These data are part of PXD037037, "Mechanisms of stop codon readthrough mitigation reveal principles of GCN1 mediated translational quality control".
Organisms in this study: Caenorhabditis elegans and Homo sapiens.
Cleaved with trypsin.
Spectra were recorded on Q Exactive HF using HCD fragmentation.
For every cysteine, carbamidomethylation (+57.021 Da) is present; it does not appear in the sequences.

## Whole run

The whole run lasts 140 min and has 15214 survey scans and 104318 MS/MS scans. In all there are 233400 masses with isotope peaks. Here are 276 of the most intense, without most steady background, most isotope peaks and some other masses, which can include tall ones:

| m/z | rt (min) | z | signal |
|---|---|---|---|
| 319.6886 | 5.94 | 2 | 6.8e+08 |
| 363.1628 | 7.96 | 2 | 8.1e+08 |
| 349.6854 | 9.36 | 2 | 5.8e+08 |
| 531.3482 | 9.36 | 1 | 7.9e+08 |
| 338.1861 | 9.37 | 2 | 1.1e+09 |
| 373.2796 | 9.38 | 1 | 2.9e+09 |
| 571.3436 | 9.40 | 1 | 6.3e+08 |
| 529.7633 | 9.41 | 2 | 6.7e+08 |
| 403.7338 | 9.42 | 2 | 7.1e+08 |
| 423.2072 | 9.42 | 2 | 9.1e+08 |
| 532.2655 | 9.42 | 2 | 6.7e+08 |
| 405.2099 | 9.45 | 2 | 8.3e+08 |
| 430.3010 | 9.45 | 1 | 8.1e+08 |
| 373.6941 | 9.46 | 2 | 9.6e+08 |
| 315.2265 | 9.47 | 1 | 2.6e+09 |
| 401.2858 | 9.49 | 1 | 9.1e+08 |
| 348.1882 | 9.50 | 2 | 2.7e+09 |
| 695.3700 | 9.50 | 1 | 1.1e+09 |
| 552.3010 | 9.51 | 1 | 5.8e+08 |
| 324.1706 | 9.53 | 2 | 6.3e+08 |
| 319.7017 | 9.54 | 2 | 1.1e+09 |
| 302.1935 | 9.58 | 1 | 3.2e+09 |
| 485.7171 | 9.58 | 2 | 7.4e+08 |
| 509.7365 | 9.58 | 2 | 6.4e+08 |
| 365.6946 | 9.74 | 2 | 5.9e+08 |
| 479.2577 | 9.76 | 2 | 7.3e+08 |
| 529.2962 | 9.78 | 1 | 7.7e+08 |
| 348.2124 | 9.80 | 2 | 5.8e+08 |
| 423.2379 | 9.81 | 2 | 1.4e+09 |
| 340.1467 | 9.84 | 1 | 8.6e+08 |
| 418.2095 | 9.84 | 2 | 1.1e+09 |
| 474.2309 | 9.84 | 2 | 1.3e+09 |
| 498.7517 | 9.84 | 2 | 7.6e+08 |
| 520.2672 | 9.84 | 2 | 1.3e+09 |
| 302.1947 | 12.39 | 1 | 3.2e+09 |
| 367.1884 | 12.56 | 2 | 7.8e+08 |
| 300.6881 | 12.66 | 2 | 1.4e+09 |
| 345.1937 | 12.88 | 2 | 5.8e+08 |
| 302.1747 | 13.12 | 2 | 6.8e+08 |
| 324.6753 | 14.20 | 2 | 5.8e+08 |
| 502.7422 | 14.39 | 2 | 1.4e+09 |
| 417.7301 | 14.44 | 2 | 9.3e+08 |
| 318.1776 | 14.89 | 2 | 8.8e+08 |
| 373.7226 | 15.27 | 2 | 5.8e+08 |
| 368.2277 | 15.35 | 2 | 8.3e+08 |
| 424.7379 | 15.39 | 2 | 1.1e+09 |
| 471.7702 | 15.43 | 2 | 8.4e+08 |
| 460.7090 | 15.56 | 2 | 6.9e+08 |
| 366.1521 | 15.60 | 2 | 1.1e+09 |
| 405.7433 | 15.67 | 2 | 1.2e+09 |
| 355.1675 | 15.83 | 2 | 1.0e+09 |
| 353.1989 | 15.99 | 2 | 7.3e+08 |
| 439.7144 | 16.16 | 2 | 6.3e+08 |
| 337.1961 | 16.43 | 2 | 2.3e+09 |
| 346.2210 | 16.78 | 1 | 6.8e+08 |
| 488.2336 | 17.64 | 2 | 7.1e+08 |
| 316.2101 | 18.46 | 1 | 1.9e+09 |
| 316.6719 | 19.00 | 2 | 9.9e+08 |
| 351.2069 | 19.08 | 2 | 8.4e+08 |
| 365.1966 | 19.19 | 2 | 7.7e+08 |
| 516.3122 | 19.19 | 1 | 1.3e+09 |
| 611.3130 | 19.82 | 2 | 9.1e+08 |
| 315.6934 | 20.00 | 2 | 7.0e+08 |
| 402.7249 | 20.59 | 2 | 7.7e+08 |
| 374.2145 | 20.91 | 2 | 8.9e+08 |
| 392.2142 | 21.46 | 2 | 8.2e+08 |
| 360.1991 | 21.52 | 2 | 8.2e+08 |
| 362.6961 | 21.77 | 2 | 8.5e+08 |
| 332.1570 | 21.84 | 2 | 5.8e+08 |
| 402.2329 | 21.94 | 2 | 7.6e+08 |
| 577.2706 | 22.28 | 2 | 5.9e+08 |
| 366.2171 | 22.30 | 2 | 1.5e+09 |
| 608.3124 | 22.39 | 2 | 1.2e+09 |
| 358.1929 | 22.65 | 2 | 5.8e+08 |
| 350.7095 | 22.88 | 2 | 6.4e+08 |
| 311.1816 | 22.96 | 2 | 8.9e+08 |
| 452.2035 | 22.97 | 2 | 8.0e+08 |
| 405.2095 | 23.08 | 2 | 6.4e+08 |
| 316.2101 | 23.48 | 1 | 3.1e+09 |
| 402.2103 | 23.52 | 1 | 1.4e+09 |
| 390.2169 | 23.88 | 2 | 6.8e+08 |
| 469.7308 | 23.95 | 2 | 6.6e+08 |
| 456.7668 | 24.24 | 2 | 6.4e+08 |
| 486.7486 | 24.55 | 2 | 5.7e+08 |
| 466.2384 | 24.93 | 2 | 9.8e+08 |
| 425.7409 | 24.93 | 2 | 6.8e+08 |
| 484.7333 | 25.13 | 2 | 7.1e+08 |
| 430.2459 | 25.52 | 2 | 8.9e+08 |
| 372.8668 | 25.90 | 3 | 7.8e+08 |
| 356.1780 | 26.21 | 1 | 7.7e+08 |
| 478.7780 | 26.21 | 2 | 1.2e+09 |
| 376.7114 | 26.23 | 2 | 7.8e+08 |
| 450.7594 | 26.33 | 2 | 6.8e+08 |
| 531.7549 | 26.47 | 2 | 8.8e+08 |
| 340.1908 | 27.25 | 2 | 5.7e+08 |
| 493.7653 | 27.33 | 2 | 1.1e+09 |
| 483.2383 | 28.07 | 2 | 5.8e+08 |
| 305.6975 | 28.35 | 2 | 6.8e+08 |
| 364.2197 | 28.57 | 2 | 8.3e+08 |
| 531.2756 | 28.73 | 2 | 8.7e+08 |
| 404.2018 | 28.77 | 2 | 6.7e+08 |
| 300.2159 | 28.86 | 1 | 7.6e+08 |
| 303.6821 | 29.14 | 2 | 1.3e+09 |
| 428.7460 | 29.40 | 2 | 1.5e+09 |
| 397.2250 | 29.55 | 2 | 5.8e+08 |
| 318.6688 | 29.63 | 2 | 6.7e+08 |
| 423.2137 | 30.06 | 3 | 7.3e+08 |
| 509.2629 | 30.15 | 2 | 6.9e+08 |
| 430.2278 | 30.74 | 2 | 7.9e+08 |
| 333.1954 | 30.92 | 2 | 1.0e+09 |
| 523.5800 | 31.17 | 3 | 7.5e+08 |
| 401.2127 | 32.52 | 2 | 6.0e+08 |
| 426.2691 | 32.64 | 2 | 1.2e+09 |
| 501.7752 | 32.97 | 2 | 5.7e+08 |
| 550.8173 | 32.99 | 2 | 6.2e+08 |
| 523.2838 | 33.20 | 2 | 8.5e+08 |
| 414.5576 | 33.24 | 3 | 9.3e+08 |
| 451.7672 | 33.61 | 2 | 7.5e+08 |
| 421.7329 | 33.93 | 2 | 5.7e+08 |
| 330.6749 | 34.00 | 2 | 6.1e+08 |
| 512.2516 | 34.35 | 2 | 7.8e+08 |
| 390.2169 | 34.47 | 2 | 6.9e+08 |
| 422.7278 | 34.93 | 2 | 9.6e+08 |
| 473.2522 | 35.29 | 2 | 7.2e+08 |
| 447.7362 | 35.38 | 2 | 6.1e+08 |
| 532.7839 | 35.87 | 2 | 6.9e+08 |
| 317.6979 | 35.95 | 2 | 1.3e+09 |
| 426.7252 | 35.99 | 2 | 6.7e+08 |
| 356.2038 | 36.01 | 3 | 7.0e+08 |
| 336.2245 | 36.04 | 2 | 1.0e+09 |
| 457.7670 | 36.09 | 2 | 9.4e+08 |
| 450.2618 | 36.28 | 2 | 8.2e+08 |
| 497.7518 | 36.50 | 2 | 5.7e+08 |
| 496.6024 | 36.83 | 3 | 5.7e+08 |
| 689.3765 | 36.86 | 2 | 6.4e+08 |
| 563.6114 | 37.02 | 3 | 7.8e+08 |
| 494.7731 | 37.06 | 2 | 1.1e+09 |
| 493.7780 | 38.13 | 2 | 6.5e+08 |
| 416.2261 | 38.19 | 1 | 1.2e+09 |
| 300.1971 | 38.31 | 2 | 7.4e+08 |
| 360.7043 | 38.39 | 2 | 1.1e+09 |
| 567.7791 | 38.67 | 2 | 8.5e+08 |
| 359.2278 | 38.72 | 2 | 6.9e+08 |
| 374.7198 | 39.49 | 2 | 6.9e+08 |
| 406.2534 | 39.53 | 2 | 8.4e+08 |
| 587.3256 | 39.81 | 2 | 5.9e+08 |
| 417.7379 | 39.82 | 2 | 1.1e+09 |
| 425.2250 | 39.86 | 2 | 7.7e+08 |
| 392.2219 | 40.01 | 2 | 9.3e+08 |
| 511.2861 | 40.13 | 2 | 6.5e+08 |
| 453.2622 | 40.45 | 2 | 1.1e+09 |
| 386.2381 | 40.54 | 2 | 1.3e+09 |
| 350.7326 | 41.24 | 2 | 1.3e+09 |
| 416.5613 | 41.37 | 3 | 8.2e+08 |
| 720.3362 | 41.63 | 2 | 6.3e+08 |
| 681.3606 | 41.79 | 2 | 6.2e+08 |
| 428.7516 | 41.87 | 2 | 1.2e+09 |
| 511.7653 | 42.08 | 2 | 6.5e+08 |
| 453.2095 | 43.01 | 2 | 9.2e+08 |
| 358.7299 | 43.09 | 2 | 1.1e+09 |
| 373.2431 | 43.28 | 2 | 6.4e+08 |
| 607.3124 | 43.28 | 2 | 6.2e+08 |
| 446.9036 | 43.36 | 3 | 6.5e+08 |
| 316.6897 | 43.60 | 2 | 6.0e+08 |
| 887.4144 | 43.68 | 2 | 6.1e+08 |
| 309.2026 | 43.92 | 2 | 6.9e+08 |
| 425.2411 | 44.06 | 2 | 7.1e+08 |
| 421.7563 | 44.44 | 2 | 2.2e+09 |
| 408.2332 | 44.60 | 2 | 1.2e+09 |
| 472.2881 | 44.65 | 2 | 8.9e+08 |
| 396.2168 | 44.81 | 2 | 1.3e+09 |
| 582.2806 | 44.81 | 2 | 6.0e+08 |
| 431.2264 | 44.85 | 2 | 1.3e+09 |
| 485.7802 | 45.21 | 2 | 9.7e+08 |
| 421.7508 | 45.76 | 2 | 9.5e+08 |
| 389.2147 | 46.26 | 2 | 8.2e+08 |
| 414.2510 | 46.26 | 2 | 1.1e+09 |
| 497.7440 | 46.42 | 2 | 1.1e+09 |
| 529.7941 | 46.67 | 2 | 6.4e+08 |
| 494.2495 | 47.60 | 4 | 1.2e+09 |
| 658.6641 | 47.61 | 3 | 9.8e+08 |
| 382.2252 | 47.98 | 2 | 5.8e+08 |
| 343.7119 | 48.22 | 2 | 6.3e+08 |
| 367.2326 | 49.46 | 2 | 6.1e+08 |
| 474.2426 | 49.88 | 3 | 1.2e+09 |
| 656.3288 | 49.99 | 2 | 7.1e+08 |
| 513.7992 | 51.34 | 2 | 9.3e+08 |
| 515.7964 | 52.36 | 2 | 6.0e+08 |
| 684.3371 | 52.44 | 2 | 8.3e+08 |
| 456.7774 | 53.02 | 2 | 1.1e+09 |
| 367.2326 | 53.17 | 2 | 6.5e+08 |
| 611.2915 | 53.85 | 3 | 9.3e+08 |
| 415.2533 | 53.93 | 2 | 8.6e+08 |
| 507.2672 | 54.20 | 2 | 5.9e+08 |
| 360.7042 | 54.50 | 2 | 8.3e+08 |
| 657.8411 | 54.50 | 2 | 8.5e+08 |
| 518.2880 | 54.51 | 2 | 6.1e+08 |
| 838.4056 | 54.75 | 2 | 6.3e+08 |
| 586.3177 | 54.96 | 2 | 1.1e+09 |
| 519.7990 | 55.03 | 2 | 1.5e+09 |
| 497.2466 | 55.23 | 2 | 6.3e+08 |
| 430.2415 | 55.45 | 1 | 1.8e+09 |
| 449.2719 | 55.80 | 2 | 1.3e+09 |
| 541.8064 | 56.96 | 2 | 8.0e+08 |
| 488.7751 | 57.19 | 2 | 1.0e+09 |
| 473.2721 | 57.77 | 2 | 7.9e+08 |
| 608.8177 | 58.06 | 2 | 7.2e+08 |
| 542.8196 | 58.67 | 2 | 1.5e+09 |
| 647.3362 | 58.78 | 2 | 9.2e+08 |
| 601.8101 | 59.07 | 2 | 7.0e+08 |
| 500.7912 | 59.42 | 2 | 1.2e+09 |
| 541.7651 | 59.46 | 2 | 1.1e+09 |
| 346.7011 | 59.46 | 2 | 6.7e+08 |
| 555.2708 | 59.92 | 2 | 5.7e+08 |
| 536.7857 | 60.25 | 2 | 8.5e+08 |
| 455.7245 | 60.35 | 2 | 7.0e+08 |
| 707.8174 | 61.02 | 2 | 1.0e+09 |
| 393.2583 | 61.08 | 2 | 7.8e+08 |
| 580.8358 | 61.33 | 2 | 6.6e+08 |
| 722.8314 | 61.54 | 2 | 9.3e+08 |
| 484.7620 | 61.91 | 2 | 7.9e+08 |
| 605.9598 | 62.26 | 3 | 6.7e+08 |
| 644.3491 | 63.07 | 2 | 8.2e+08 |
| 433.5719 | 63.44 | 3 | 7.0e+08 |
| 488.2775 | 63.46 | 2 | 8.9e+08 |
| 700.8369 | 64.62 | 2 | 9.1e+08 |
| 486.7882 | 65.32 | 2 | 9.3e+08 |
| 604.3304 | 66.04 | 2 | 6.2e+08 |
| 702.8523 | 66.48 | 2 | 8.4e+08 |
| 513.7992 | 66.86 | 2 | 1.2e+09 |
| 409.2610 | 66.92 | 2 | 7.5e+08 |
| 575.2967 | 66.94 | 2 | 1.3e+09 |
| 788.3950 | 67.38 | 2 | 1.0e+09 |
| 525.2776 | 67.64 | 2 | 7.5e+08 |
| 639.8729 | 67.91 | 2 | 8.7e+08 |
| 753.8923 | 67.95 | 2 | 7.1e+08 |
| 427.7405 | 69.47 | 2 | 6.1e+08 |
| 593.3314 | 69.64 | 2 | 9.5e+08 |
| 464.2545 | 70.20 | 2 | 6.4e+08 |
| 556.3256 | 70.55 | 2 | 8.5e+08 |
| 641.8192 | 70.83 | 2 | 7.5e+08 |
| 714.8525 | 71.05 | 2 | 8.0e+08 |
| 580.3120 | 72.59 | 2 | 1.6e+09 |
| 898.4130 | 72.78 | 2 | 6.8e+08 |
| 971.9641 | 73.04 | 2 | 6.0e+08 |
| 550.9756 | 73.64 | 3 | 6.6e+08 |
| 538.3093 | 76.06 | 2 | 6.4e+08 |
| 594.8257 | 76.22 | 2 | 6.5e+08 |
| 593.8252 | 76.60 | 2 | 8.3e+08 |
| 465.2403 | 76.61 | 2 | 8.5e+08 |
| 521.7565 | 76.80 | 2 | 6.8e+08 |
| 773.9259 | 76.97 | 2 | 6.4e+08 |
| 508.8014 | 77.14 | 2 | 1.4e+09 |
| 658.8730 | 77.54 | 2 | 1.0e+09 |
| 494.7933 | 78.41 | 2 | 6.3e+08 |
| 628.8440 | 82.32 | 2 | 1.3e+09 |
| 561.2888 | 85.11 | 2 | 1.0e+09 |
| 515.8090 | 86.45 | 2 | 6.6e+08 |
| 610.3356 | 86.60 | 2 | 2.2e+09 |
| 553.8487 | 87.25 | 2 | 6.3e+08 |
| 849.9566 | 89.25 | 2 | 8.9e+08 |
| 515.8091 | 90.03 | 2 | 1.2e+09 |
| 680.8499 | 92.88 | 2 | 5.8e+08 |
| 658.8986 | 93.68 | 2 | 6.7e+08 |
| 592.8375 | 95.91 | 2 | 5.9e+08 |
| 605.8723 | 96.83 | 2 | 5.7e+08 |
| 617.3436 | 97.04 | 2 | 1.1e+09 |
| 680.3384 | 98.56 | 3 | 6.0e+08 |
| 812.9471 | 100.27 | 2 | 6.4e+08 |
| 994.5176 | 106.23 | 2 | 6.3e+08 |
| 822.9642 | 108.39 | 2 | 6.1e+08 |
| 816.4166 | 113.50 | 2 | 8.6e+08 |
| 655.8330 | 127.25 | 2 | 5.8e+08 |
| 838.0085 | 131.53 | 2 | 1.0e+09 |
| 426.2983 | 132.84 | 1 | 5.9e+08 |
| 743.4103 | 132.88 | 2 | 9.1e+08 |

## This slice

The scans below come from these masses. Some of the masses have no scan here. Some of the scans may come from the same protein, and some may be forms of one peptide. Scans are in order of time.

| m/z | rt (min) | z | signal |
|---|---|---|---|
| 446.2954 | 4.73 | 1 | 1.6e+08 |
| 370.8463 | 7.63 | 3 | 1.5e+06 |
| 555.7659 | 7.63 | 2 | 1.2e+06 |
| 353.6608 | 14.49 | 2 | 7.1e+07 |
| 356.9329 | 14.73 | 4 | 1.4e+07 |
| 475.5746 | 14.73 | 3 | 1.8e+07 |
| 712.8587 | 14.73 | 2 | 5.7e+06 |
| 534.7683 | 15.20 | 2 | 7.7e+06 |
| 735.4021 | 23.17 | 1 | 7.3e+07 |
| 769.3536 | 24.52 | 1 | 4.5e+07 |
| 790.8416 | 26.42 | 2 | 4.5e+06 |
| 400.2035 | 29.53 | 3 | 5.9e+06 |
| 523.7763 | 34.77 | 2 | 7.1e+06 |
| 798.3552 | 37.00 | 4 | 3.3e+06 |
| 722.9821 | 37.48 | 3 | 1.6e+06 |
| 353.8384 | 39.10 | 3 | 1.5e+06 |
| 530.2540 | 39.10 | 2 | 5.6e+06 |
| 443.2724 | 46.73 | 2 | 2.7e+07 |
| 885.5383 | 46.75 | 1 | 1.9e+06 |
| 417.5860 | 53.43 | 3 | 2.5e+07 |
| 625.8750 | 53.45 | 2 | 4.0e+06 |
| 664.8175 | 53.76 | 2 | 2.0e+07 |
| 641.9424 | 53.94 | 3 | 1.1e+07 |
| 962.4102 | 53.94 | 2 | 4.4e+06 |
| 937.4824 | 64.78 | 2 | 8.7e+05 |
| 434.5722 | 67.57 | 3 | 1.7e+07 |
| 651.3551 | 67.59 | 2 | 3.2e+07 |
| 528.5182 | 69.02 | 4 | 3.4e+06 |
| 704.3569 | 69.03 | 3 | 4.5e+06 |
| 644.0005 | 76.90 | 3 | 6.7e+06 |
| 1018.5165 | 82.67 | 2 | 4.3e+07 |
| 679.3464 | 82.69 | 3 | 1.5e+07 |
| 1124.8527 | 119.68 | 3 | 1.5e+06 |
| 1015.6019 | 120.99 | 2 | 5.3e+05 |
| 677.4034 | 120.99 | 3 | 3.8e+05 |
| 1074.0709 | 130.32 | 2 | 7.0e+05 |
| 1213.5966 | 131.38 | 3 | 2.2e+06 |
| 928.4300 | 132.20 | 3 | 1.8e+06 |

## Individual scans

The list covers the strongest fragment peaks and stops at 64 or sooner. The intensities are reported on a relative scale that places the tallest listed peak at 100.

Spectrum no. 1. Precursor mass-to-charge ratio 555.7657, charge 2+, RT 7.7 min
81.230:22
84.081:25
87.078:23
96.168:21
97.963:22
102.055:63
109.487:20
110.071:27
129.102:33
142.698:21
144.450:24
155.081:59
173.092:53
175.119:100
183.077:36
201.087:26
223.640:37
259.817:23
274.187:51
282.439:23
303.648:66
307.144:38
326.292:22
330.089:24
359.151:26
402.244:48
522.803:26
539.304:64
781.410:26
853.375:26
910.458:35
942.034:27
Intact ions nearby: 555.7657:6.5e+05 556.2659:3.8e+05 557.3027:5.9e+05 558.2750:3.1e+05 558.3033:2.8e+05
What it could be: {"EAENQHQVR": "confident, 99%"}
Source protein: Long-chain fatty acid transport protein 4 (SLC27A4, Q6P1M0, Homo sapiens)
Marked peaks:
- y1, 175.119
- y2, 274.187
- y3, 402.244
- y4, 539.304
- y6, 781.410
- y7, 910.458
- b2, 201.087
- b2-H2O, 183.077
- a1, 102.055
- a2, 173.092
- immonium H, 110.071

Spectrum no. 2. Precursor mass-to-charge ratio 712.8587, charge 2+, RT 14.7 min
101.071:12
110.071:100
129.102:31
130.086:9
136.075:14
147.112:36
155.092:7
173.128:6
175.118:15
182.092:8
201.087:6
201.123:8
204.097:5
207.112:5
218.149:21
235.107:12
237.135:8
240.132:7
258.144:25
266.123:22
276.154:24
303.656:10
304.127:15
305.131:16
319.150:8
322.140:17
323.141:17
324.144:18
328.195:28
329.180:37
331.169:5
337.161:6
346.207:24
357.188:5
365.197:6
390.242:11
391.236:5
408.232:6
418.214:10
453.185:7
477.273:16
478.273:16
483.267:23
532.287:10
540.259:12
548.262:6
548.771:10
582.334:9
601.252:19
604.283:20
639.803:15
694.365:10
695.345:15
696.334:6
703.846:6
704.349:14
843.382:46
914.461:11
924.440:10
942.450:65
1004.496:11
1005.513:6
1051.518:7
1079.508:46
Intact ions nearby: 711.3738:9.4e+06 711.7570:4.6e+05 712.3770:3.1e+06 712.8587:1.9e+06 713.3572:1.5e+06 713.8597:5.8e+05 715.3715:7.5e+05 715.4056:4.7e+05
What it could be: {"EAREDLEVHQAK": "confident, 99%"}
Source protein: Mitochondrial potassium channel (CCDC51, Q96ER9, Homo sapiens)
Marked peaks:
- y1, 147.112
- y2, 218.149
- y3, 346.207
- y4, 483.267
- y5, 582.334
- b2, 201.087
- b3, 357.188
- b5, 601.252
- b7, 843.382
- b8, 942.450
- b9, 1079.508
- b9^2, 540.259
- b10^2, 604.283
- b11^2, 639.803
- y1-H2O, 129.102
- y1-NH3, 130.086
- y2-NH3, 201.123
- y3-H2O, 328.195
- y3-NH3, 329.180
- b6-H2O, 696.334
- b8-H2O, 924.440
- a8, 914.461
- a9, 1051.518
- parent-H2O^2, 703.846
- parent-NH3^2, 704.349
- internal-VH, 237.135
- internal-HQ, 266.123
- internal-HQA, 337.161
- immonium Q, 101.071
- immonium H, 110.071

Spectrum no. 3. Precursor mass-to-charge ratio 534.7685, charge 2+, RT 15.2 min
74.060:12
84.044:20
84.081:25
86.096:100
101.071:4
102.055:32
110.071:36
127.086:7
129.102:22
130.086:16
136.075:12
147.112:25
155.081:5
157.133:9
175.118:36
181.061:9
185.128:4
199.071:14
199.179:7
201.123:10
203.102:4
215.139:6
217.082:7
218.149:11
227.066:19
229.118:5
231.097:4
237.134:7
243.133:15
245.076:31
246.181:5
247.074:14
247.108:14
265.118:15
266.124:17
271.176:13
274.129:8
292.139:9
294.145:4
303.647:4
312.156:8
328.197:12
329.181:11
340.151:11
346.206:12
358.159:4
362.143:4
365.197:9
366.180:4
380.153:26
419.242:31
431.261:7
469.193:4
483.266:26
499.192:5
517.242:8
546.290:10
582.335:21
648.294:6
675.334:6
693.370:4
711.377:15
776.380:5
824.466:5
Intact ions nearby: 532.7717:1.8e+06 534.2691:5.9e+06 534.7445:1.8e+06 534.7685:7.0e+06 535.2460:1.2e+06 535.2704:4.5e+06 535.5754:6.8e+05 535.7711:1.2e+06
Compared with scan 2, the neutral mass is about 356.18 Da lighter. Shared peaks include that scan's y1, y2, y3, y4 and y5. Moved by the same mass: scan 2's b5 to 245.076 (b2 here).
What it could be: {"EDLEVHQAK": "confident, 99%"}
Source protein: Mitochondrial potassium channel (CCDC51, Q96ER9, Homo sapiens)
Marked peaks:
- y1, 147.112
- y2, 218.149
- y3, 346.206
- y4, 483.266
- y5, 582.335
- y6, 711.377
- y7, 824.466
- b2, 245.076
- b3, 358.159
- y1-H2O, 129.102
- y1-NH3, 130.086
- y2-NH3, 201.123
- y3-H2O, 328.197
- y3-NH3, 329.181
- y6-H2O, 693.370
- b2-H2O, 227.066
- b3-H2O, 340.151
- b4-H2O, 469.193
- a1, 102.055
- a2, 217.082
- internal-LE-CO, 215.139
- internal-DL, 229.118
- internal-VH, 237.134
- internal-LE, 243.133
- internal-HQ, 266.124
- immonium E-H2O, 84.044
- immonium K-NH3, 84.081
- immonium L/I, 86.096
- immonium Q, 101.071
- immonium H, 110.071

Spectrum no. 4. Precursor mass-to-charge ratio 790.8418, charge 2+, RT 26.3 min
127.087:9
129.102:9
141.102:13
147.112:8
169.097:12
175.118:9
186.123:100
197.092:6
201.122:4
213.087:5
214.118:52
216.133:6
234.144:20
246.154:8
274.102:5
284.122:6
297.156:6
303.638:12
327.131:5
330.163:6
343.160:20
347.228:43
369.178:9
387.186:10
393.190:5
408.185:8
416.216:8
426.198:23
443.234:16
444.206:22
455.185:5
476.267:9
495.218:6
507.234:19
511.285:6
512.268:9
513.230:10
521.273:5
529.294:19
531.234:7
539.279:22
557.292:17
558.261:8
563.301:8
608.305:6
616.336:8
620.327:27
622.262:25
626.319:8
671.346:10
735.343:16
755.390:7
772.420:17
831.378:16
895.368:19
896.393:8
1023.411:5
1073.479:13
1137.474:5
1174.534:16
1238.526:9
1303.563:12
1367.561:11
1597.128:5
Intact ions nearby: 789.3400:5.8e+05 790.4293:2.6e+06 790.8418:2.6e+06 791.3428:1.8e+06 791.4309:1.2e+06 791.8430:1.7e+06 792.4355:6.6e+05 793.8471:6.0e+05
What it could be: {"NVETNQCLDNM[Oxidation]AR": "confident, 99%"}
Source protein: Polypeptide N-acetylgalactosaminyltransferase 1 (GALNT1, Q10472, Homo sapiens)
Marked peaks:
- y1, 175.118
- y2, 246.154
- y3, 393.190
- y4, 507.234
- y5, 622.262
- y6, 735.343
- y7, 895.368
- y9, 1137.474
- y10, 1238.526
- y11, 1367.561
- b2, 214.118
- b3, 343.160
- b4, 444.206
- y4-CH4SO, 443.234
- y5-CH4SO, 558.261
- y6-CH4SO, 671.346
- y7-CH4SO, 831.378
- y9-CH4SO, 1073.479
- y11-CH4SO, 1303.563
- b2-NH3, 197.092
- b4-H2O, 426.198
- a2, 186.123
- a4, 416.216
- internal-VET, 330.163

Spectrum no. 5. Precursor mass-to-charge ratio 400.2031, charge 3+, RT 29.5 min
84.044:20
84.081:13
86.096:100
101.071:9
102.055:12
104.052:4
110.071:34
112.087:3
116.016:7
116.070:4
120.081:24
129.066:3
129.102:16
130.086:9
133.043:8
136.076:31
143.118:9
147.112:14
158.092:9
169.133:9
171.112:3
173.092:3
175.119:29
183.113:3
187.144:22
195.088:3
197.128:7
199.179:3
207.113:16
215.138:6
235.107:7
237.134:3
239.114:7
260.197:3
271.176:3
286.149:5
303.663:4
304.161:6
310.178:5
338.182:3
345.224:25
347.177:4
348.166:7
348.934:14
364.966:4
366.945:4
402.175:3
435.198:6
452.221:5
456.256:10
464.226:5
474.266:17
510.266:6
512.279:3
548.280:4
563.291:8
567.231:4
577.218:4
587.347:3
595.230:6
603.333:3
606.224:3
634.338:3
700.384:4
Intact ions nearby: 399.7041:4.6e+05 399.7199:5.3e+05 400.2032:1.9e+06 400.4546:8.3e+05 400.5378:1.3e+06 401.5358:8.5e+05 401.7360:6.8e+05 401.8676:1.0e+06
What it could be: {"QVHSCLEGLR": "confident, 99%"}
Source protein: Mitochondrial potassium channel (CCDC51, Q96ER9, Homo sapiens)
Marked peaks:
- y1, 175.119
- y3, 345.224
- y4, 474.266
- y5, 587.347
- b4, 452.221
- y1-NH3, 158.092
- y2-NH3, 271.176
- y4-H2O, 456.256
- b3-NH3, 348.166
- b4-NH3, 435.198
- b5-NH3, 595.230
- a1, 101.071
- internal-GL-CO, 143.118
- internal-GL, 171.112
- internal-VH, 237.134
- immonium E-H2O, 84.044
- immonium L/I, 86.096
- immonium E, 102.055
- immonium H, 110.071
- immonium R-NH3, 112.087
- immonium C(cam), 133.043

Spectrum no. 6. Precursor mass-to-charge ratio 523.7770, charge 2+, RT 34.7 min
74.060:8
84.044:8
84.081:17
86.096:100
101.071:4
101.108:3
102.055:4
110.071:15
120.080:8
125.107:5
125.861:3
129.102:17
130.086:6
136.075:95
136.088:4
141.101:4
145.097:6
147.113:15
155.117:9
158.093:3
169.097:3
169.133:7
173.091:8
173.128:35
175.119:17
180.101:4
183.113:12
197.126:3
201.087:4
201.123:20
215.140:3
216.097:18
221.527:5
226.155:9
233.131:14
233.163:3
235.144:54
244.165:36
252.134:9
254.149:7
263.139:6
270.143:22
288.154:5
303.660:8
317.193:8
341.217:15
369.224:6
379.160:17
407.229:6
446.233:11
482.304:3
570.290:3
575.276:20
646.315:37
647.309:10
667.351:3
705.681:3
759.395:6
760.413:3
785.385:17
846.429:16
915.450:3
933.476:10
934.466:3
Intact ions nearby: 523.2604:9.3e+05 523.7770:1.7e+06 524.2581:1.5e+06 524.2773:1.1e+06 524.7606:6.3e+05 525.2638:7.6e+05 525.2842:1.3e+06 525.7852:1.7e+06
What it could be: {"LSSLAEEAAR": "confident, 99%"}
Source protein: Large ribosomal subunit protein uL4m (MRPL4, Q9BYD3, Homo sapiens)
Marked peaks:
- y1, 175.119
- y3, 317.193
- y4, 446.233
- y5, 575.276
- y6, 646.315
- y7, 759.395
- y8, 846.429
- b2, 201.123
- b3, 288.154
- y1-NH3, 158.093
- y9-H2O, 915.450
- b2-H2O, 183.113
- b3-H2O, 270.143
- a2, 173.128
- immonium E-H2O, 84.044
- immonium L/I, 86.096
- immonium E, 102.055

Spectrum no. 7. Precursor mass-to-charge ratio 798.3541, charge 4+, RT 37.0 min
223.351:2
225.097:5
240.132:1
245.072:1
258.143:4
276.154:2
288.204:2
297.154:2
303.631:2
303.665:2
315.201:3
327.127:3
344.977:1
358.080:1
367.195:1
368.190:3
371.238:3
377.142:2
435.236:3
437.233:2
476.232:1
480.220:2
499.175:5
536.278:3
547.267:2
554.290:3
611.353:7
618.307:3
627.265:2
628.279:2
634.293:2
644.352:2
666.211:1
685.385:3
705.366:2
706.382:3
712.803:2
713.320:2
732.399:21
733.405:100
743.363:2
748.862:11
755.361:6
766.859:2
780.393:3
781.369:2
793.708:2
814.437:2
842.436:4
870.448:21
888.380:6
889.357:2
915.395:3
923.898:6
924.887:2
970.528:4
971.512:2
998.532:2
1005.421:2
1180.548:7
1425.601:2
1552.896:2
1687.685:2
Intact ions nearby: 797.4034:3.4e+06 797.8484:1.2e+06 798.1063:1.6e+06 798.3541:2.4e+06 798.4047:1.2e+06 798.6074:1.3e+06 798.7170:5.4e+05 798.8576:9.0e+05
What it could be: {"HSLEGHLRDENNEEDAYPDNVHAAAEEK selected as M+1": "probable, 90%"}
Source protein: Cationic amino acid transporter 2 (SLC7A2, P52569, Homo sapiens)
Marked peaks:
- y2, 276.154
- y4, 476.232
- y5, 547.267
- y6, 618.307
- y7, 755.361
- y11, 1180.548
- b2, 225.097
- b15^2, 888.380
- b16^2, 923.898
- b17^2, 1005.421
- y2-H2O, 258.143
- b16-NH3^2, 915.395

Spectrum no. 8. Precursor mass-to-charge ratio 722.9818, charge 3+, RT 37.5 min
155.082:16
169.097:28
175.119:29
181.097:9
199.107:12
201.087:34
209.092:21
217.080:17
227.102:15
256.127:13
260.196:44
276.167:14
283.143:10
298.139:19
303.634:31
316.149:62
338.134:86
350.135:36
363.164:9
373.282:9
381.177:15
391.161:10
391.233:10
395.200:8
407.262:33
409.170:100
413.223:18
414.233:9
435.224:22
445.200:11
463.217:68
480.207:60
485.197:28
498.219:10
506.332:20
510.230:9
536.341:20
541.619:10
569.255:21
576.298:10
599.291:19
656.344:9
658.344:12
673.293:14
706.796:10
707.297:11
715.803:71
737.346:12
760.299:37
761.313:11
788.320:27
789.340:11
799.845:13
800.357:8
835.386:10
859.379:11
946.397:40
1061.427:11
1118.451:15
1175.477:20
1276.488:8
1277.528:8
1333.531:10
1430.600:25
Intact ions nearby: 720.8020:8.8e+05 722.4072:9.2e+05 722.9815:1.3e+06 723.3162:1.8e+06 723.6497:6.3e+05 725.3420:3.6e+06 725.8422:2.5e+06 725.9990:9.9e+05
What it could be: unknown

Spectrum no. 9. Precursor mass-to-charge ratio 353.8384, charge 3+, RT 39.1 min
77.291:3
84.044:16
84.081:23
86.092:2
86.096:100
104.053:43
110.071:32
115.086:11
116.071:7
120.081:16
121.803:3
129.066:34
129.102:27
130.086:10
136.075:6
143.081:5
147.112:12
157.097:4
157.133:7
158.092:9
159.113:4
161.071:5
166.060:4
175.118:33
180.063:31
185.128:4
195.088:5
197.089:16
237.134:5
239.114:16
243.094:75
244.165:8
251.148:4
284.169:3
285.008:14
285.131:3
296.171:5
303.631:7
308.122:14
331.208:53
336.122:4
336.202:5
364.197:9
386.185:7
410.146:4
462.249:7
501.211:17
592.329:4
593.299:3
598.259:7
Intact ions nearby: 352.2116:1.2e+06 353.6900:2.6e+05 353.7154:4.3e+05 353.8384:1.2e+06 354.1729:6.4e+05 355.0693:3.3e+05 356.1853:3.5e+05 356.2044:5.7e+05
What it could be: {"THFDPMGVR": "confident, 99%"}
Source protein: tRNA (guanine(27)-N(2))-dimethyltransferase (TRMT1L, Q7Z2T5, Homo sapiens)
Marked peaks:
- y1, 175.118
- y3, 331.208
- y4, 462.249
- b2, 239.114
- b3, 386.185
- b4, 501.211
- b5, 598.259
- y1-NH3, 158.092
- immonium M, 104.053
- immonium H, 110.071
- immonium F, 120.081

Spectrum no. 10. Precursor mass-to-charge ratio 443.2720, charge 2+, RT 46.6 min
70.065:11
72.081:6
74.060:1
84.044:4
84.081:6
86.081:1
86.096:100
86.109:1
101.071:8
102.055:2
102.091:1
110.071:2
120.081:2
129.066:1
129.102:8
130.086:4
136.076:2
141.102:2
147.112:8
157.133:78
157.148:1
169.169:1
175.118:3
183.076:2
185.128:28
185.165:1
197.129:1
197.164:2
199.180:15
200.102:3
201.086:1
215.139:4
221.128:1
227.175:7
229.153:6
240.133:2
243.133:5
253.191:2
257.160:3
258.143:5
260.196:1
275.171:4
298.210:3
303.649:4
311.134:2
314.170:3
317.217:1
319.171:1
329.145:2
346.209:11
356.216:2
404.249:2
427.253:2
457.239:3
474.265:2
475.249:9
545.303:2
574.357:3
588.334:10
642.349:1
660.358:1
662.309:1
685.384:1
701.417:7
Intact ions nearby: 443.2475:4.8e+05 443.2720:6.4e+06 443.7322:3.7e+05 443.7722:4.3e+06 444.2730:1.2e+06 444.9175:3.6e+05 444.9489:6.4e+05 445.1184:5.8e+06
What it could be: {"ALLLEAQK": "confident, 99%"}
Source protein: Mitochondrial potassium channel (CCDC51, Q96ER9, Homo sapiens) (or a close relative)
Marked peaks:
- y1, 147.112
- y2, 275.171
- y3, 346.209
- y4, 475.249
- y5, 588.334
- y6, 701.417
- b2, 185.128
- b3, 298.210
- y1-H2O, 129.102
- y1-NH3, 130.086
- y2-H2O, 257.160
- y2-NH3, 258.143
- y4-H2O, 457.239
- a2, 157.133
- internal-EA-H2O, 183.076
- internal-LL-CO, 199.180
- internal-AQ, 200.102
- internal-EA, 201.086
- internal-LE-CO, 215.139
- internal-LL, 227.175
- internal-LE, 243.133
- internal-EAQ-H2O, 311.134
- internal-LEA, 314.170
- internal-EAQ, 329.145
- internal-LLE, 356.216
- internal-LLEA, 427.253
- immonium E-H2O, 84.044
- immonium K-NH3, 84.081
- immonium L/I, 86.096
- immonium Q, 101.071
- immonium E, 102.055

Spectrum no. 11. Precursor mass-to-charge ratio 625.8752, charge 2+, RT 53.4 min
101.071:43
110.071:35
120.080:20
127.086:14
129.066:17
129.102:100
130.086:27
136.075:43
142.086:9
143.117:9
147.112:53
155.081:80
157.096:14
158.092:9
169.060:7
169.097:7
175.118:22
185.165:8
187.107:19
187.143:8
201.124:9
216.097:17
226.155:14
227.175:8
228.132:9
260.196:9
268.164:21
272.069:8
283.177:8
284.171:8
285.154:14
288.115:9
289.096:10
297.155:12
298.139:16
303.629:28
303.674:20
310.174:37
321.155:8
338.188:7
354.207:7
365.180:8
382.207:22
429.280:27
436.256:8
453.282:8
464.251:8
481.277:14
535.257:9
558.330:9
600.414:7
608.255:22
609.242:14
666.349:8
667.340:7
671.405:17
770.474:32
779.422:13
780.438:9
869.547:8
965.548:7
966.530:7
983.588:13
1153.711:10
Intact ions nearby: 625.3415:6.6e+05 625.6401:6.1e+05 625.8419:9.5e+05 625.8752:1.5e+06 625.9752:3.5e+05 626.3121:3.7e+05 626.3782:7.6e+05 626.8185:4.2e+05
What it could be: {"PGLNVVLEGPKK": "confident, 99%"}
Source protein: Probable rRNA-processing protein EBP2 (EBNA1BP2, Q99848, Homo sapiens)
Marked peaks:
- y1, 147.112
- y4, 429.280
- y5, 558.330
- y6, 671.405
- y7, 770.474
- y8, 869.547
- y9, 983.588
- b2, 155.081
- b3, 268.164
- b4, 382.207
- b5, 481.277
- y1-H2O, 129.102
- y1-NH3, 130.086
- b4-NH3, 365.180
- b5-NH3, 464.251
- a2, 127.086
- a5, 453.282
- internal-GPK, 283.177
- internal-GLN, 285.154

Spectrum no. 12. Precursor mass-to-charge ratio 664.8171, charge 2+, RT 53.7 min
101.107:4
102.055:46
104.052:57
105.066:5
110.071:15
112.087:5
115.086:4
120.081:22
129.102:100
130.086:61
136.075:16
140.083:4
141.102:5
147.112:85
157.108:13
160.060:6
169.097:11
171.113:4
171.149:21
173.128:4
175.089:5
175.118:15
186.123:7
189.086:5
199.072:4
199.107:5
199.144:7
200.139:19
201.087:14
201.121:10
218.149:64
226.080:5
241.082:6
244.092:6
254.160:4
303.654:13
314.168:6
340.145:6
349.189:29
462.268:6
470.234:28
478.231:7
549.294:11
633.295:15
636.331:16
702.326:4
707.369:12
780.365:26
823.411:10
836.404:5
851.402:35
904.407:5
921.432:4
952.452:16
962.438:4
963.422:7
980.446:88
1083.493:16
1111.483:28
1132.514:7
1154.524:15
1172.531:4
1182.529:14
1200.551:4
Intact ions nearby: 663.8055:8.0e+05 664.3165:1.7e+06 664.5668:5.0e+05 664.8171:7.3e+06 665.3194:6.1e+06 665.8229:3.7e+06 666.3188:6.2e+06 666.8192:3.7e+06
What it could be: {"RPTDYFAEMAK": "confident, 99%"}
Source protein: Probable rRNA-processing protein EBP2 (EBNA1BP2, Q99848, Homo sapiens)
Marked peaks:
- y1, 147.112
- y2, 218.149
- y3, 349.189
- y4, 478.231
- y10, 1172.531
- b2, 254.160
- b4, 470.234
- b5, 633.295
- b6, 780.365
- b7, 851.402
- b8, 980.446
- b9, 1111.483
- b10, 1182.529
- y1-H2O, 129.102
- y1-NH3, 130.086
- y2-H2O, 200.139
- y2-NH3, 201.121
- y10-H2O, 1154.524
- b8-H2O, 962.438
- b8-NH3, 963.422
- a7, 823.411
- a8, 952.452
- a9, 1083.493
- internal-PT-CO, 171.113
- internal-PT, 199.107
- internal-AE, 201.087
- immonium K, 101.107
- immonium E, 102.055
- immonium M, 104.052
- immonium R-NH3, 112.087
- immonium F, 120.081
- immonium Y, 136.075

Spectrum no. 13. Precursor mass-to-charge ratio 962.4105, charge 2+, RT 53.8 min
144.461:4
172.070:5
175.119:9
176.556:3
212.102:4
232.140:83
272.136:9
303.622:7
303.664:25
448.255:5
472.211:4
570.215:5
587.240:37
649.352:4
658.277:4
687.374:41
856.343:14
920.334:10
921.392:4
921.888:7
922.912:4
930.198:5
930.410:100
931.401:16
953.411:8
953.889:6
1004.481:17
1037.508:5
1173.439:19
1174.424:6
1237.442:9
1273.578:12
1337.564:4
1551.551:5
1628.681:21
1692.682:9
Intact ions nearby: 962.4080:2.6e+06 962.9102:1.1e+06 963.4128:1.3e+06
What it could be: {"RDAEDAM[Oxidation]DAMDGAVLDGR": "probable, 90%"}
Source protein: Serine/arginine-rich splicing factor 2 (SRSF2, Q01130, Homo sapiens)
Marked peaks:
- y1, 175.119
- y2, 232.140
- y7, 687.374
- y10, 1004.481
- y13, 1337.564
- b2, 272.136
- b4, 472.211
- b5, 587.240
- b6, 658.277
- b8, 920.334
- b11, 1237.442
- b16, 1692.682
- y13-CH4SO, 1273.578
- b5-NH3, 570.215
- b8-CH4SO, 856.343
- b11-CH4SO, 1173.439
- b16-CH4SO, 1628.681
- parent-CH4SO^2, 930.410
- parent-H2O^2, 953.411
- parent-NH3^2, 953.889

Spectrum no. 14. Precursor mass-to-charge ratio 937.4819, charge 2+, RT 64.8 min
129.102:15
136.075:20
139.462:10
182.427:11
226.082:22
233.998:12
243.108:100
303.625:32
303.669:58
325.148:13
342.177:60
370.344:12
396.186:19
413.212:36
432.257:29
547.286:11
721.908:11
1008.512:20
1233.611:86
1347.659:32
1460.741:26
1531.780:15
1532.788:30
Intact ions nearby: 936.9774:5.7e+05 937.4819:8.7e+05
What it could be: {"NGALLGNHVNHVNSDRR selected as M+1": "possible, 60%"}
Source protein: Voltage-dependent L-type calcium channel subunit alpha-1D (CACNA1D, Q01668, Homo sapiens), if the peptide is right
Marked peaks:
- y10, 1233.611
- y11, 1347.659
- b3, 243.108
- b3-NH3, 226.082

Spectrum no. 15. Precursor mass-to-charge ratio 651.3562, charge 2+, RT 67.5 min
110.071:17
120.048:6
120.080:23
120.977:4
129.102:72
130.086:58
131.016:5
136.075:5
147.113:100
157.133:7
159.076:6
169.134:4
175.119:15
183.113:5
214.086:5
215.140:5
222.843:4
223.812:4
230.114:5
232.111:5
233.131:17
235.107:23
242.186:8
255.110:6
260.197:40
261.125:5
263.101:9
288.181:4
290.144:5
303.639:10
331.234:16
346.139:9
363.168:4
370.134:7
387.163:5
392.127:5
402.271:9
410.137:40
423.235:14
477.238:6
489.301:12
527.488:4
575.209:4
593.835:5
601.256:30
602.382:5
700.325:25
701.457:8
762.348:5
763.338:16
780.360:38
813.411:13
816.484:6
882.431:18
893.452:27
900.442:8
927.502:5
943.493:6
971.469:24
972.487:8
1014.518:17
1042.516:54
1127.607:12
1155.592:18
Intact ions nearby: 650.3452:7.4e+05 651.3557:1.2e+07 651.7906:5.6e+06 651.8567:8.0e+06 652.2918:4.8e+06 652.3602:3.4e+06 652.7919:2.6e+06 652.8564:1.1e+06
What it could be: {"DRDVDVLSAALK": "confident, 99%"}
Source protein: Mitochondrial potassium channel (CCDC51, Q96ER9, Homo sapiens)
Marked peaks:
- y1, 147.113
- y2, 260.197
- y3, 331.234
- y4, 402.271
- y5, 489.301
- y6, 602.382
- y7, 701.457
- y8, 816.484
- y11^2, 593.835
- b3, 387.163
- b5, 601.256
- b6, 700.325
- b7, 813.411
- b8, 900.442
- b9, 971.469
- b10, 1042.516
- b11, 1155.592
- y1-H2O, 129.102
- y1-NH3, 130.086
- y2-H2O, 242.186
- b2-NH3, 255.110
- b3-NH3, 370.134
- b8-H2O, 882.431
- b9-H2O^2, 477.238
- a10, 1014.518
- a11, 1127.607
- internal-SA, 159.076
- internal-SAA, 230.114
Probable co-eluting peptide: DFM[Oxidation]IQGGDFTR/2 at m/z 651.79, with y1 175.119, b2 263.101, b3 410.137, y3 423.235, y7 780.360, y8 893.452

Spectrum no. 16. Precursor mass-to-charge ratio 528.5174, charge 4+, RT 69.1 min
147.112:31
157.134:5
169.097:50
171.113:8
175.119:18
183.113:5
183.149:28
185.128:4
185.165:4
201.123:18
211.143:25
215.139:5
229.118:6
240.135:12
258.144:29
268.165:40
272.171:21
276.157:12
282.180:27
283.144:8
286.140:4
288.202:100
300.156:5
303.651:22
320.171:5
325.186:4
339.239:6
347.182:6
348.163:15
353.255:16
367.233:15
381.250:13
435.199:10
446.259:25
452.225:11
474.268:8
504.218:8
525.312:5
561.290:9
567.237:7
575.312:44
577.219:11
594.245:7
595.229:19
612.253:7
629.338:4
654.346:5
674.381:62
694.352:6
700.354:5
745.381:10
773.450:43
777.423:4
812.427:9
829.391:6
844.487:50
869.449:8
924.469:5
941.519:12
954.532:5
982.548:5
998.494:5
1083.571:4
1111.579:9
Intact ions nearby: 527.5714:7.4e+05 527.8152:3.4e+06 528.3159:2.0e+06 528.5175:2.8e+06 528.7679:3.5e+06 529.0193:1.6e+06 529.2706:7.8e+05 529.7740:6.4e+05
What it could be: {"QVHSCLEGLREQLDGLEK": "probable, 90%"}
Source protein: Mitochondrial potassium channel (CCDC51, Q96ER9, Homo sapiens)
Marked peaks:
- y1, 147.112
- y2, 276.157
- y4, 446.259
- y5, 561.290
- y6, 674.381
- y11^2, 629.338
- b4, 452.225
- b5, 612.253
- y2-H2O, 258.144
- b3-H2O, 347.182
- b3-NH3, 348.163
- b4-NH3, 435.199
- b5-H2O, 594.245
- b5-NH3, 595.229
- internal-LDG, 286.140
- internal-LEG, 300.156
Probable co-eluting peptide: LPAVVTADLR/2 at m/z 527.82, with y1 175.119, b2 211.143, b3 282.180, y2 288.202, b4 381.250, y4 474.268, y5 575.312, y7 773.450, y8 844.487

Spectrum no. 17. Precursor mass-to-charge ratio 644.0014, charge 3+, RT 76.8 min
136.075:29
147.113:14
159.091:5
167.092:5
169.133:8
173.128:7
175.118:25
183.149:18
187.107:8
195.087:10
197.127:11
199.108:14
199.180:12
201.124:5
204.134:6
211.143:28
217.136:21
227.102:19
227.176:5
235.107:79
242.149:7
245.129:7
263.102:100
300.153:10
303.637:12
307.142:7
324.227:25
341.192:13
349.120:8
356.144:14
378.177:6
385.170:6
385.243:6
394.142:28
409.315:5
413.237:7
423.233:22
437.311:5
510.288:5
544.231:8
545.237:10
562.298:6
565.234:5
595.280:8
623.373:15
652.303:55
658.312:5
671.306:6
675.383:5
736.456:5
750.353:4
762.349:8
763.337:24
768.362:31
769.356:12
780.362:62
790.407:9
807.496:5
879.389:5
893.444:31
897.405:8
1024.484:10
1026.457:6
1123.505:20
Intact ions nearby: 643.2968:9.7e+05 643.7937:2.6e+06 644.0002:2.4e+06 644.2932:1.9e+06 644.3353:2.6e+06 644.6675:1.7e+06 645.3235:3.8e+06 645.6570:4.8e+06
What it could be: {"PLLIGELAPEEPSQDHGK": "confident, 99%"}
Source protein: Acyl-CoA 6-desaturase (FADS2, O95864, Homo sapiens)
Marked peaks:
- y1, 147.113
- y2, 204.134
- y3, 341.192
- y6, 671.306
- y7, 768.362
- y8, 897.405
- y10, 1123.505
- b2, 211.143
- b3, 324.227
- b4, 437.311
- b6, 623.373
- b7, 736.456
- b8, 807.496
- y2-NH3, 187.107
- y7-H2O, 750.353
- y8-H2O, 879.389
- a2, 183.149
- a4, 409.315
- internal-IGE, 300.153
- internal-PEE, 356.144
- internal-LIGE, 413.237
- internal-PSQDH, 565.234

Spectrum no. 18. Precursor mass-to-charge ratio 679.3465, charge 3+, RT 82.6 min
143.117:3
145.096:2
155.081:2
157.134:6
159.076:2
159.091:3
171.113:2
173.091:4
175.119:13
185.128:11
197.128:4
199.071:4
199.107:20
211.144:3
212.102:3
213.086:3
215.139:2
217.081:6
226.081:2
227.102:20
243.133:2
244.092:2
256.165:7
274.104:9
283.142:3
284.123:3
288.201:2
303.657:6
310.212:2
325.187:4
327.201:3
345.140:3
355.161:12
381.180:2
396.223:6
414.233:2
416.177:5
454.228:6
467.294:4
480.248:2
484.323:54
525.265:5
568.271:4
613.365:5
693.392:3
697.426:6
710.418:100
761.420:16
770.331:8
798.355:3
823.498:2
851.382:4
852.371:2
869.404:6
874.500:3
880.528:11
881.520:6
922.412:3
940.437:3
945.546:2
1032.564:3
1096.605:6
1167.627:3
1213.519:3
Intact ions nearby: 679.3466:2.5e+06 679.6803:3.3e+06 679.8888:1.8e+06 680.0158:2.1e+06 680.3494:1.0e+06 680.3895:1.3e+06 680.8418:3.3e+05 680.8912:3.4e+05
What it could be: {"ATENPEQVASEGLPEPVLR": "confident, 99%"}
Source protein: Large ribosomal subunit protein uL4m (MRPL4, Q9BYD3, Homo sapiens)
Marked peaks:
- y1, 175.119
- y2, 288.201
- y4, 484.323
- y5, 613.365
- y6, 710.418
- y7, 823.498
- y8, 880.528
- y10, 1096.605
- y11, 1167.627
- b2, 173.091
- b4, 416.177
- b7, 770.331
- b8, 869.404
- b9, 940.437
- b12, 1213.519
- y4-NH3, 467.294
- y6-NH3, 693.392
- b2-H2O, 155.081
- b3-H2O, 284.123
- b8-H2O, 851.382
- b8-NH3, 852.371
- b9-H2O, 922.412
- a2, 145.096
- internal-VA-CO, 143.117
- internal-AS, 159.076
- internal-VA, 171.113
- internal-PV, 197.128
- internal-SE-H2O, 199.071
- internal-PE-CO, 199.107
- internal-LP, 211.144
- internal-NP, 212.102
- internal-SE, 217.081
- internal-EN-H2O, 226.081
- internal-PE, 227.102
- internal-EN, 244.092
- internal-SEG, 274.104
- internal-PVL, 310.212
- internal-TEN, 345.140
- internal-PEQ, 355.161
- internal-PEQV, 454.228
- internal-PEQVA, 525.265

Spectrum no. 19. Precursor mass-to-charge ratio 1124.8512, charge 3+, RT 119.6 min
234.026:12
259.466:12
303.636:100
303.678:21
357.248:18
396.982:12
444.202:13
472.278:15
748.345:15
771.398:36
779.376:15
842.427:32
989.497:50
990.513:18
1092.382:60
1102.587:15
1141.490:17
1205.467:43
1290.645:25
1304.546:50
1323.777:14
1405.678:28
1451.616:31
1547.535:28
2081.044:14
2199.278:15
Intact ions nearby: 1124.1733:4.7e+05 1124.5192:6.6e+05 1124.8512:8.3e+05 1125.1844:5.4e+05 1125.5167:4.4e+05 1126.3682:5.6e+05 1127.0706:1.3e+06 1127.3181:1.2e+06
What it could be: none found

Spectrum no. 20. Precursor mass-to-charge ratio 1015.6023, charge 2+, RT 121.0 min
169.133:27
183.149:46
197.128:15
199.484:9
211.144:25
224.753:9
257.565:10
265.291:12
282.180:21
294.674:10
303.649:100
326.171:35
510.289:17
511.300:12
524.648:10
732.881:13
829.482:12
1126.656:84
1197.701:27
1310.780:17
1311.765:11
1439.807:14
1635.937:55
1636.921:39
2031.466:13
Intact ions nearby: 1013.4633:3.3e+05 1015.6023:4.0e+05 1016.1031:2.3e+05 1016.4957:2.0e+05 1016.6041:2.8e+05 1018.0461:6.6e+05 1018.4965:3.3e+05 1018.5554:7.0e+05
What it could be: {"LAPIPVELAPTVGVSVALQR": "probable, 90%"}
Source protein: Centrosomal protein of 120 kDa (CEP120, Q8N960, Homo sapiens)
Marked peaks:
- y8, 829.482
- y11, 1126.656
- y12, 1197.701
- y13, 1310.780
- y14, 1439.807
- y16, 1635.937
- b3, 282.180
- internal-PVE, 326.171
- internal-PVELA, 510.289

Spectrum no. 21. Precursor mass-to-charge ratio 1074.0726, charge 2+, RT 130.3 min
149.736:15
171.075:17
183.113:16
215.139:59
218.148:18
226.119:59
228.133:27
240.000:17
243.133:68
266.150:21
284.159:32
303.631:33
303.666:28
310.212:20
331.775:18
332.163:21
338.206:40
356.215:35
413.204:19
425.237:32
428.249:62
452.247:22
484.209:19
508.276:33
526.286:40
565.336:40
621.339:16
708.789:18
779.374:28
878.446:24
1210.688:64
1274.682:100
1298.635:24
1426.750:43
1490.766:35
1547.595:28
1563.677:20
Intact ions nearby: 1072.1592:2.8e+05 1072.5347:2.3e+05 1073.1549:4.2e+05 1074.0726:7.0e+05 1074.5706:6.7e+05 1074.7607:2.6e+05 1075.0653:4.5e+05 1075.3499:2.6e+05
What it could be: {"ELLSTITDPSVIVM[Oxidation]ADWLK": "possible, 40%"}
Source protein: Oxysterol-binding protein-related protein 8 (OSBPL8, Q9BZF1, Homo sapiens), if the peptide is right
Marked peaks:
- y6, 779.374
- y7, 878.446
- y11, 1274.682
- y13, 1490.766
- b2, 243.133
- b3, 356.215
- y11-CH4SO, 1210.688
- y13-CH4SO, 1426.750
- b3-H2O, 338.206
- b4-H2O, 425.237
- b5-H2O, 526.286
- a2, 215.139
- internal-PSV-H2O, 266.150
- internal-PSV, 284.159

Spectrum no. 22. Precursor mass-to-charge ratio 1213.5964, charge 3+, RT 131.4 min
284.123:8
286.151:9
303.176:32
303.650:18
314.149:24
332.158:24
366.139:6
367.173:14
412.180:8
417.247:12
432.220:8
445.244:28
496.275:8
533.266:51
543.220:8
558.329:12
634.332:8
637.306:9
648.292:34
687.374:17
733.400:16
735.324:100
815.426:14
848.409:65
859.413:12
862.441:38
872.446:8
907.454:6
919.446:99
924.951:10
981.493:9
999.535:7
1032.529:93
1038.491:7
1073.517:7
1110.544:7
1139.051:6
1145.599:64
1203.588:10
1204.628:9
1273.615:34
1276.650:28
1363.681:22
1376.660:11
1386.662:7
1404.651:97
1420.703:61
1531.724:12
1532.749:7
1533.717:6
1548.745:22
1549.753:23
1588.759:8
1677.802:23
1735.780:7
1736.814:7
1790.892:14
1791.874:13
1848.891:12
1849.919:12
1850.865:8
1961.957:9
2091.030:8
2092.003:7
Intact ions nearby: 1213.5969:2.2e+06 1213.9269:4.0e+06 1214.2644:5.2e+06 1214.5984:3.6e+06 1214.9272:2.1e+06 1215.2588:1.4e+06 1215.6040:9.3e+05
What it could be: {"SAAHPGLVEPADGAMPSFLLEQGSMILALSDTEQR": "confident, 99%"}
Source protein: Mitochondrial potassium channel (CCDC51, Q96ER9, Homo sapiens)
Marked peaks:
- y2, 303.176
- y3, 432.220
- y4, 533.266
- y5, 648.292
- y6, 735.324
- y7, 848.409
- y8, 919.446
- y9, 1032.529
- y10, 1145.599
- y11, 1276.650
- y12, 1363.681
- y13, 1420.703
- y14, 1548.745
- y15, 1677.802
- y16, 1790.892
- b4, 367.173
- b7, 634.332
- b8, 733.400
- b9, 862.441
- b14, 1273.615
- b14^2, 637.306
- b15, 1404.651
- b17, 1588.759
- b18, 1735.780
- b19, 1848.891
- b19^2, 924.951
- b20, 1961.957
- b20^2, 981.493
- b21, 2091.030
- y2-NH3, 286.151
- y14-NH3, 1531.724
- b15-H2O, 1386.662
- b18-H2O^2, 859.413
- a15, 1376.660
- internal-PAD, 284.123
- internal-PSF-H2O, 314.149
- internal-PSF, 332.158
- internal-PADGA, 412.180
- internal-PSFL, 445.244
- internal-PGLVE, 496.275
- internal-PADGAM, 543.220
- internal-PSFLL, 558.329
- internal-PSFLLE, 687.374
- y14 isotope, 1549.753

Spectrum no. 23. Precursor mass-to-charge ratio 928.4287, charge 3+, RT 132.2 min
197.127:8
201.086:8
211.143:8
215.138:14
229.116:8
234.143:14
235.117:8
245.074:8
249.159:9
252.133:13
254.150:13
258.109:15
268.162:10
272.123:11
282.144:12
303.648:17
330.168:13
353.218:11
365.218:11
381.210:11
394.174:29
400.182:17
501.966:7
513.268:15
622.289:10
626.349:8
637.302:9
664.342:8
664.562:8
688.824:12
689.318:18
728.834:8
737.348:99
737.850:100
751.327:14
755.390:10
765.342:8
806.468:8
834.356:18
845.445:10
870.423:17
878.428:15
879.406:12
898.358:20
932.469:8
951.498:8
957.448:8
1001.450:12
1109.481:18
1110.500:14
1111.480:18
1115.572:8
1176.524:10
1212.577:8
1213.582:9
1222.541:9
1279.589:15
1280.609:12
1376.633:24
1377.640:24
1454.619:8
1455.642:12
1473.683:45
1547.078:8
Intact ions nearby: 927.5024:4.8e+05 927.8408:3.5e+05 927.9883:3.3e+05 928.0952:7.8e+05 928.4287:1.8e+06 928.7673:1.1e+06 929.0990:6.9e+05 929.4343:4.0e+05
What it could be: {"AAEQILEDMITIDVENVM[Oxidation]EDICSK selected as M+1": "confident, 99%"}
Source protein: Nuclear pore complex protein Nup160 (NUP160, Q12769, Homo sapiens)
Marked peaks:
- y2, 234.143
- y3, 394.174
- y5, 622.289
- y6, 751.327
- y7, 898.358
- y9, 1111.480
- y12, 1454.619
- b3, 272.123
- b4, 400.182
- b5, 513.268
- b6, 626.349
- b7, 755.390
- b8, 870.423
- b9, 1001.450
- y10-CH4SO, 1176.524
- internal-TID, 330.168

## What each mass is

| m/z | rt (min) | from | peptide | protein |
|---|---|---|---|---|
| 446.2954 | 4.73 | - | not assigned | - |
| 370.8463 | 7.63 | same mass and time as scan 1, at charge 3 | EAENQHQVR | SLC27A4 |
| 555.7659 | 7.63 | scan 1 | EAENQHQVR | SLC27A4 |
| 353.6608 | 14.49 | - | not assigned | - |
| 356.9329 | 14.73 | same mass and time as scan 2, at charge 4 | EAREDLEVHQAK | CCDC51 |
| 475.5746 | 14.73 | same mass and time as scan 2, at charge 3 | EAREDLEVHQAK | CCDC51 |
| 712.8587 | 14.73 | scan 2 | EAREDLEVHQAK | CCDC51 |
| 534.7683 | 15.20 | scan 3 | EDLEVHQAK | CCDC51 |
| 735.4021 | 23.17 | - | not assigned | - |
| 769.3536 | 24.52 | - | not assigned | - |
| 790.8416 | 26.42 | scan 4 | NVETNQCLDNM[Oxidation]AR | GALNT1 |
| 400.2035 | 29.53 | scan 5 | QVHSCLEGLR | CCDC51 |
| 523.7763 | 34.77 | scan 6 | LSSLAEEAAR | MRPL4 |
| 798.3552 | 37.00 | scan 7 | HSLEGHLRDENNEEDAYPDNVHAAAEEK selected as M+1 | SLC7A2 |
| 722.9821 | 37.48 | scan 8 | not assigned | - |
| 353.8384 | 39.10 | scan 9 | THFDPMGVR | TRMT1L |
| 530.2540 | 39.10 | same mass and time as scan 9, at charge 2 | THFDPMGVR | TRMT1L |
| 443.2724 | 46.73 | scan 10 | ALLLEAQK | CCDC51 (or a close relative) |
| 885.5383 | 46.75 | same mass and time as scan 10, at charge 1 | ALLLEAQK | CCDC51 (or a close relative) |
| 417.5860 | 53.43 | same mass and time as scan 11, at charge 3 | PGLNVVLEGPKK | EBNA1BP2 |
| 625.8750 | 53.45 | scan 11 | PGLNVVLEGPKK | EBNA1BP2 |
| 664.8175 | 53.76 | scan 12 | RPTDYFAEMAK | EBNA1BP2 |
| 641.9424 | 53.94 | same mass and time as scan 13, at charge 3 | RDAEDAM[Oxidation]DAMDGAVLDGR | SRSF2 |
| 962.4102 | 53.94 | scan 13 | RDAEDAM[Oxidation]DAMDGAVLDGR | SRSF2 |
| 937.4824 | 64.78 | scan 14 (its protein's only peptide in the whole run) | NGALLGNHVNHVNSDRR selected as M+1 (uncertain) | CACNA1D, if the peptide is right (rests on one peptide) |
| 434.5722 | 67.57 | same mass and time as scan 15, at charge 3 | DRDVDVLSAALK | CCDC51 |
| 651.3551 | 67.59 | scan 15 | DRDVDVLSAALK | CCDC51 |
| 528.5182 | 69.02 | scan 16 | QVHSCLEGLREQLDGLEK | CCDC51 |
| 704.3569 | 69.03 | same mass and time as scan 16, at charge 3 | QVHSCLEGLREQLDGLEK | CCDC51 |
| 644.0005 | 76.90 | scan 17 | PLLIGELAPEEPSQDHGK | FADS2 |
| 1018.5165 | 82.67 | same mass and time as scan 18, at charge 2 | ATENPEQVASEGLPEPVLR | MRPL4 |
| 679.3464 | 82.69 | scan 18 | ATENPEQVASEGLPEPVLR | MRPL4 |
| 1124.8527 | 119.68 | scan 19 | not assigned | - |
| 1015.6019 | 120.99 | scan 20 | LAPIPVELAPTVGVSVALQR | CEP120 |
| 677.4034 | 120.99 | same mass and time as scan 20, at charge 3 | LAPIPVELAPTVGVSVALQR | CEP120 |
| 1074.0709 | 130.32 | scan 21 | ELLSTITDPSVIVM[Oxidation]ADWLK (only a guess) | OSBPL8, if the peptide is right |
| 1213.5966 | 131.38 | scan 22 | SAAHPGLVEPADGAMPSFLLEQGSMILALSDTEQR | CCDC51 |
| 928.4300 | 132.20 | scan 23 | AAEQILEDMITIDVENVM[Oxidation]EDICSK selected as M+1 | NUP160 |

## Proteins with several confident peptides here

- Scans 2, 3, 5, 10, 15, 16 and 22: 7 peptides of Mitochondrial potassium channel (CCDC51, Q96ER9, Homo sapiens). These scans cover residues 118-129, 232-239, 293-304, 312-329 and 343-377 of its 411 residues. 1 of the peptides could also come from a close relative.
- Scans 6 and 18: 2 peptides of Large ribosomal subunit protein uL4m (MRPL4, Q9BYD3, Homo sapiens). These scans cover residues 21-49 of its 311 residues.
- Scans 11 and 12: 2 peptides of Probable rRNA-processing protein EBP2 (EBNA1BP2, Q99848, Homo sapiens). These scans cover residues 34-45 and 132-142 of its 306 residues.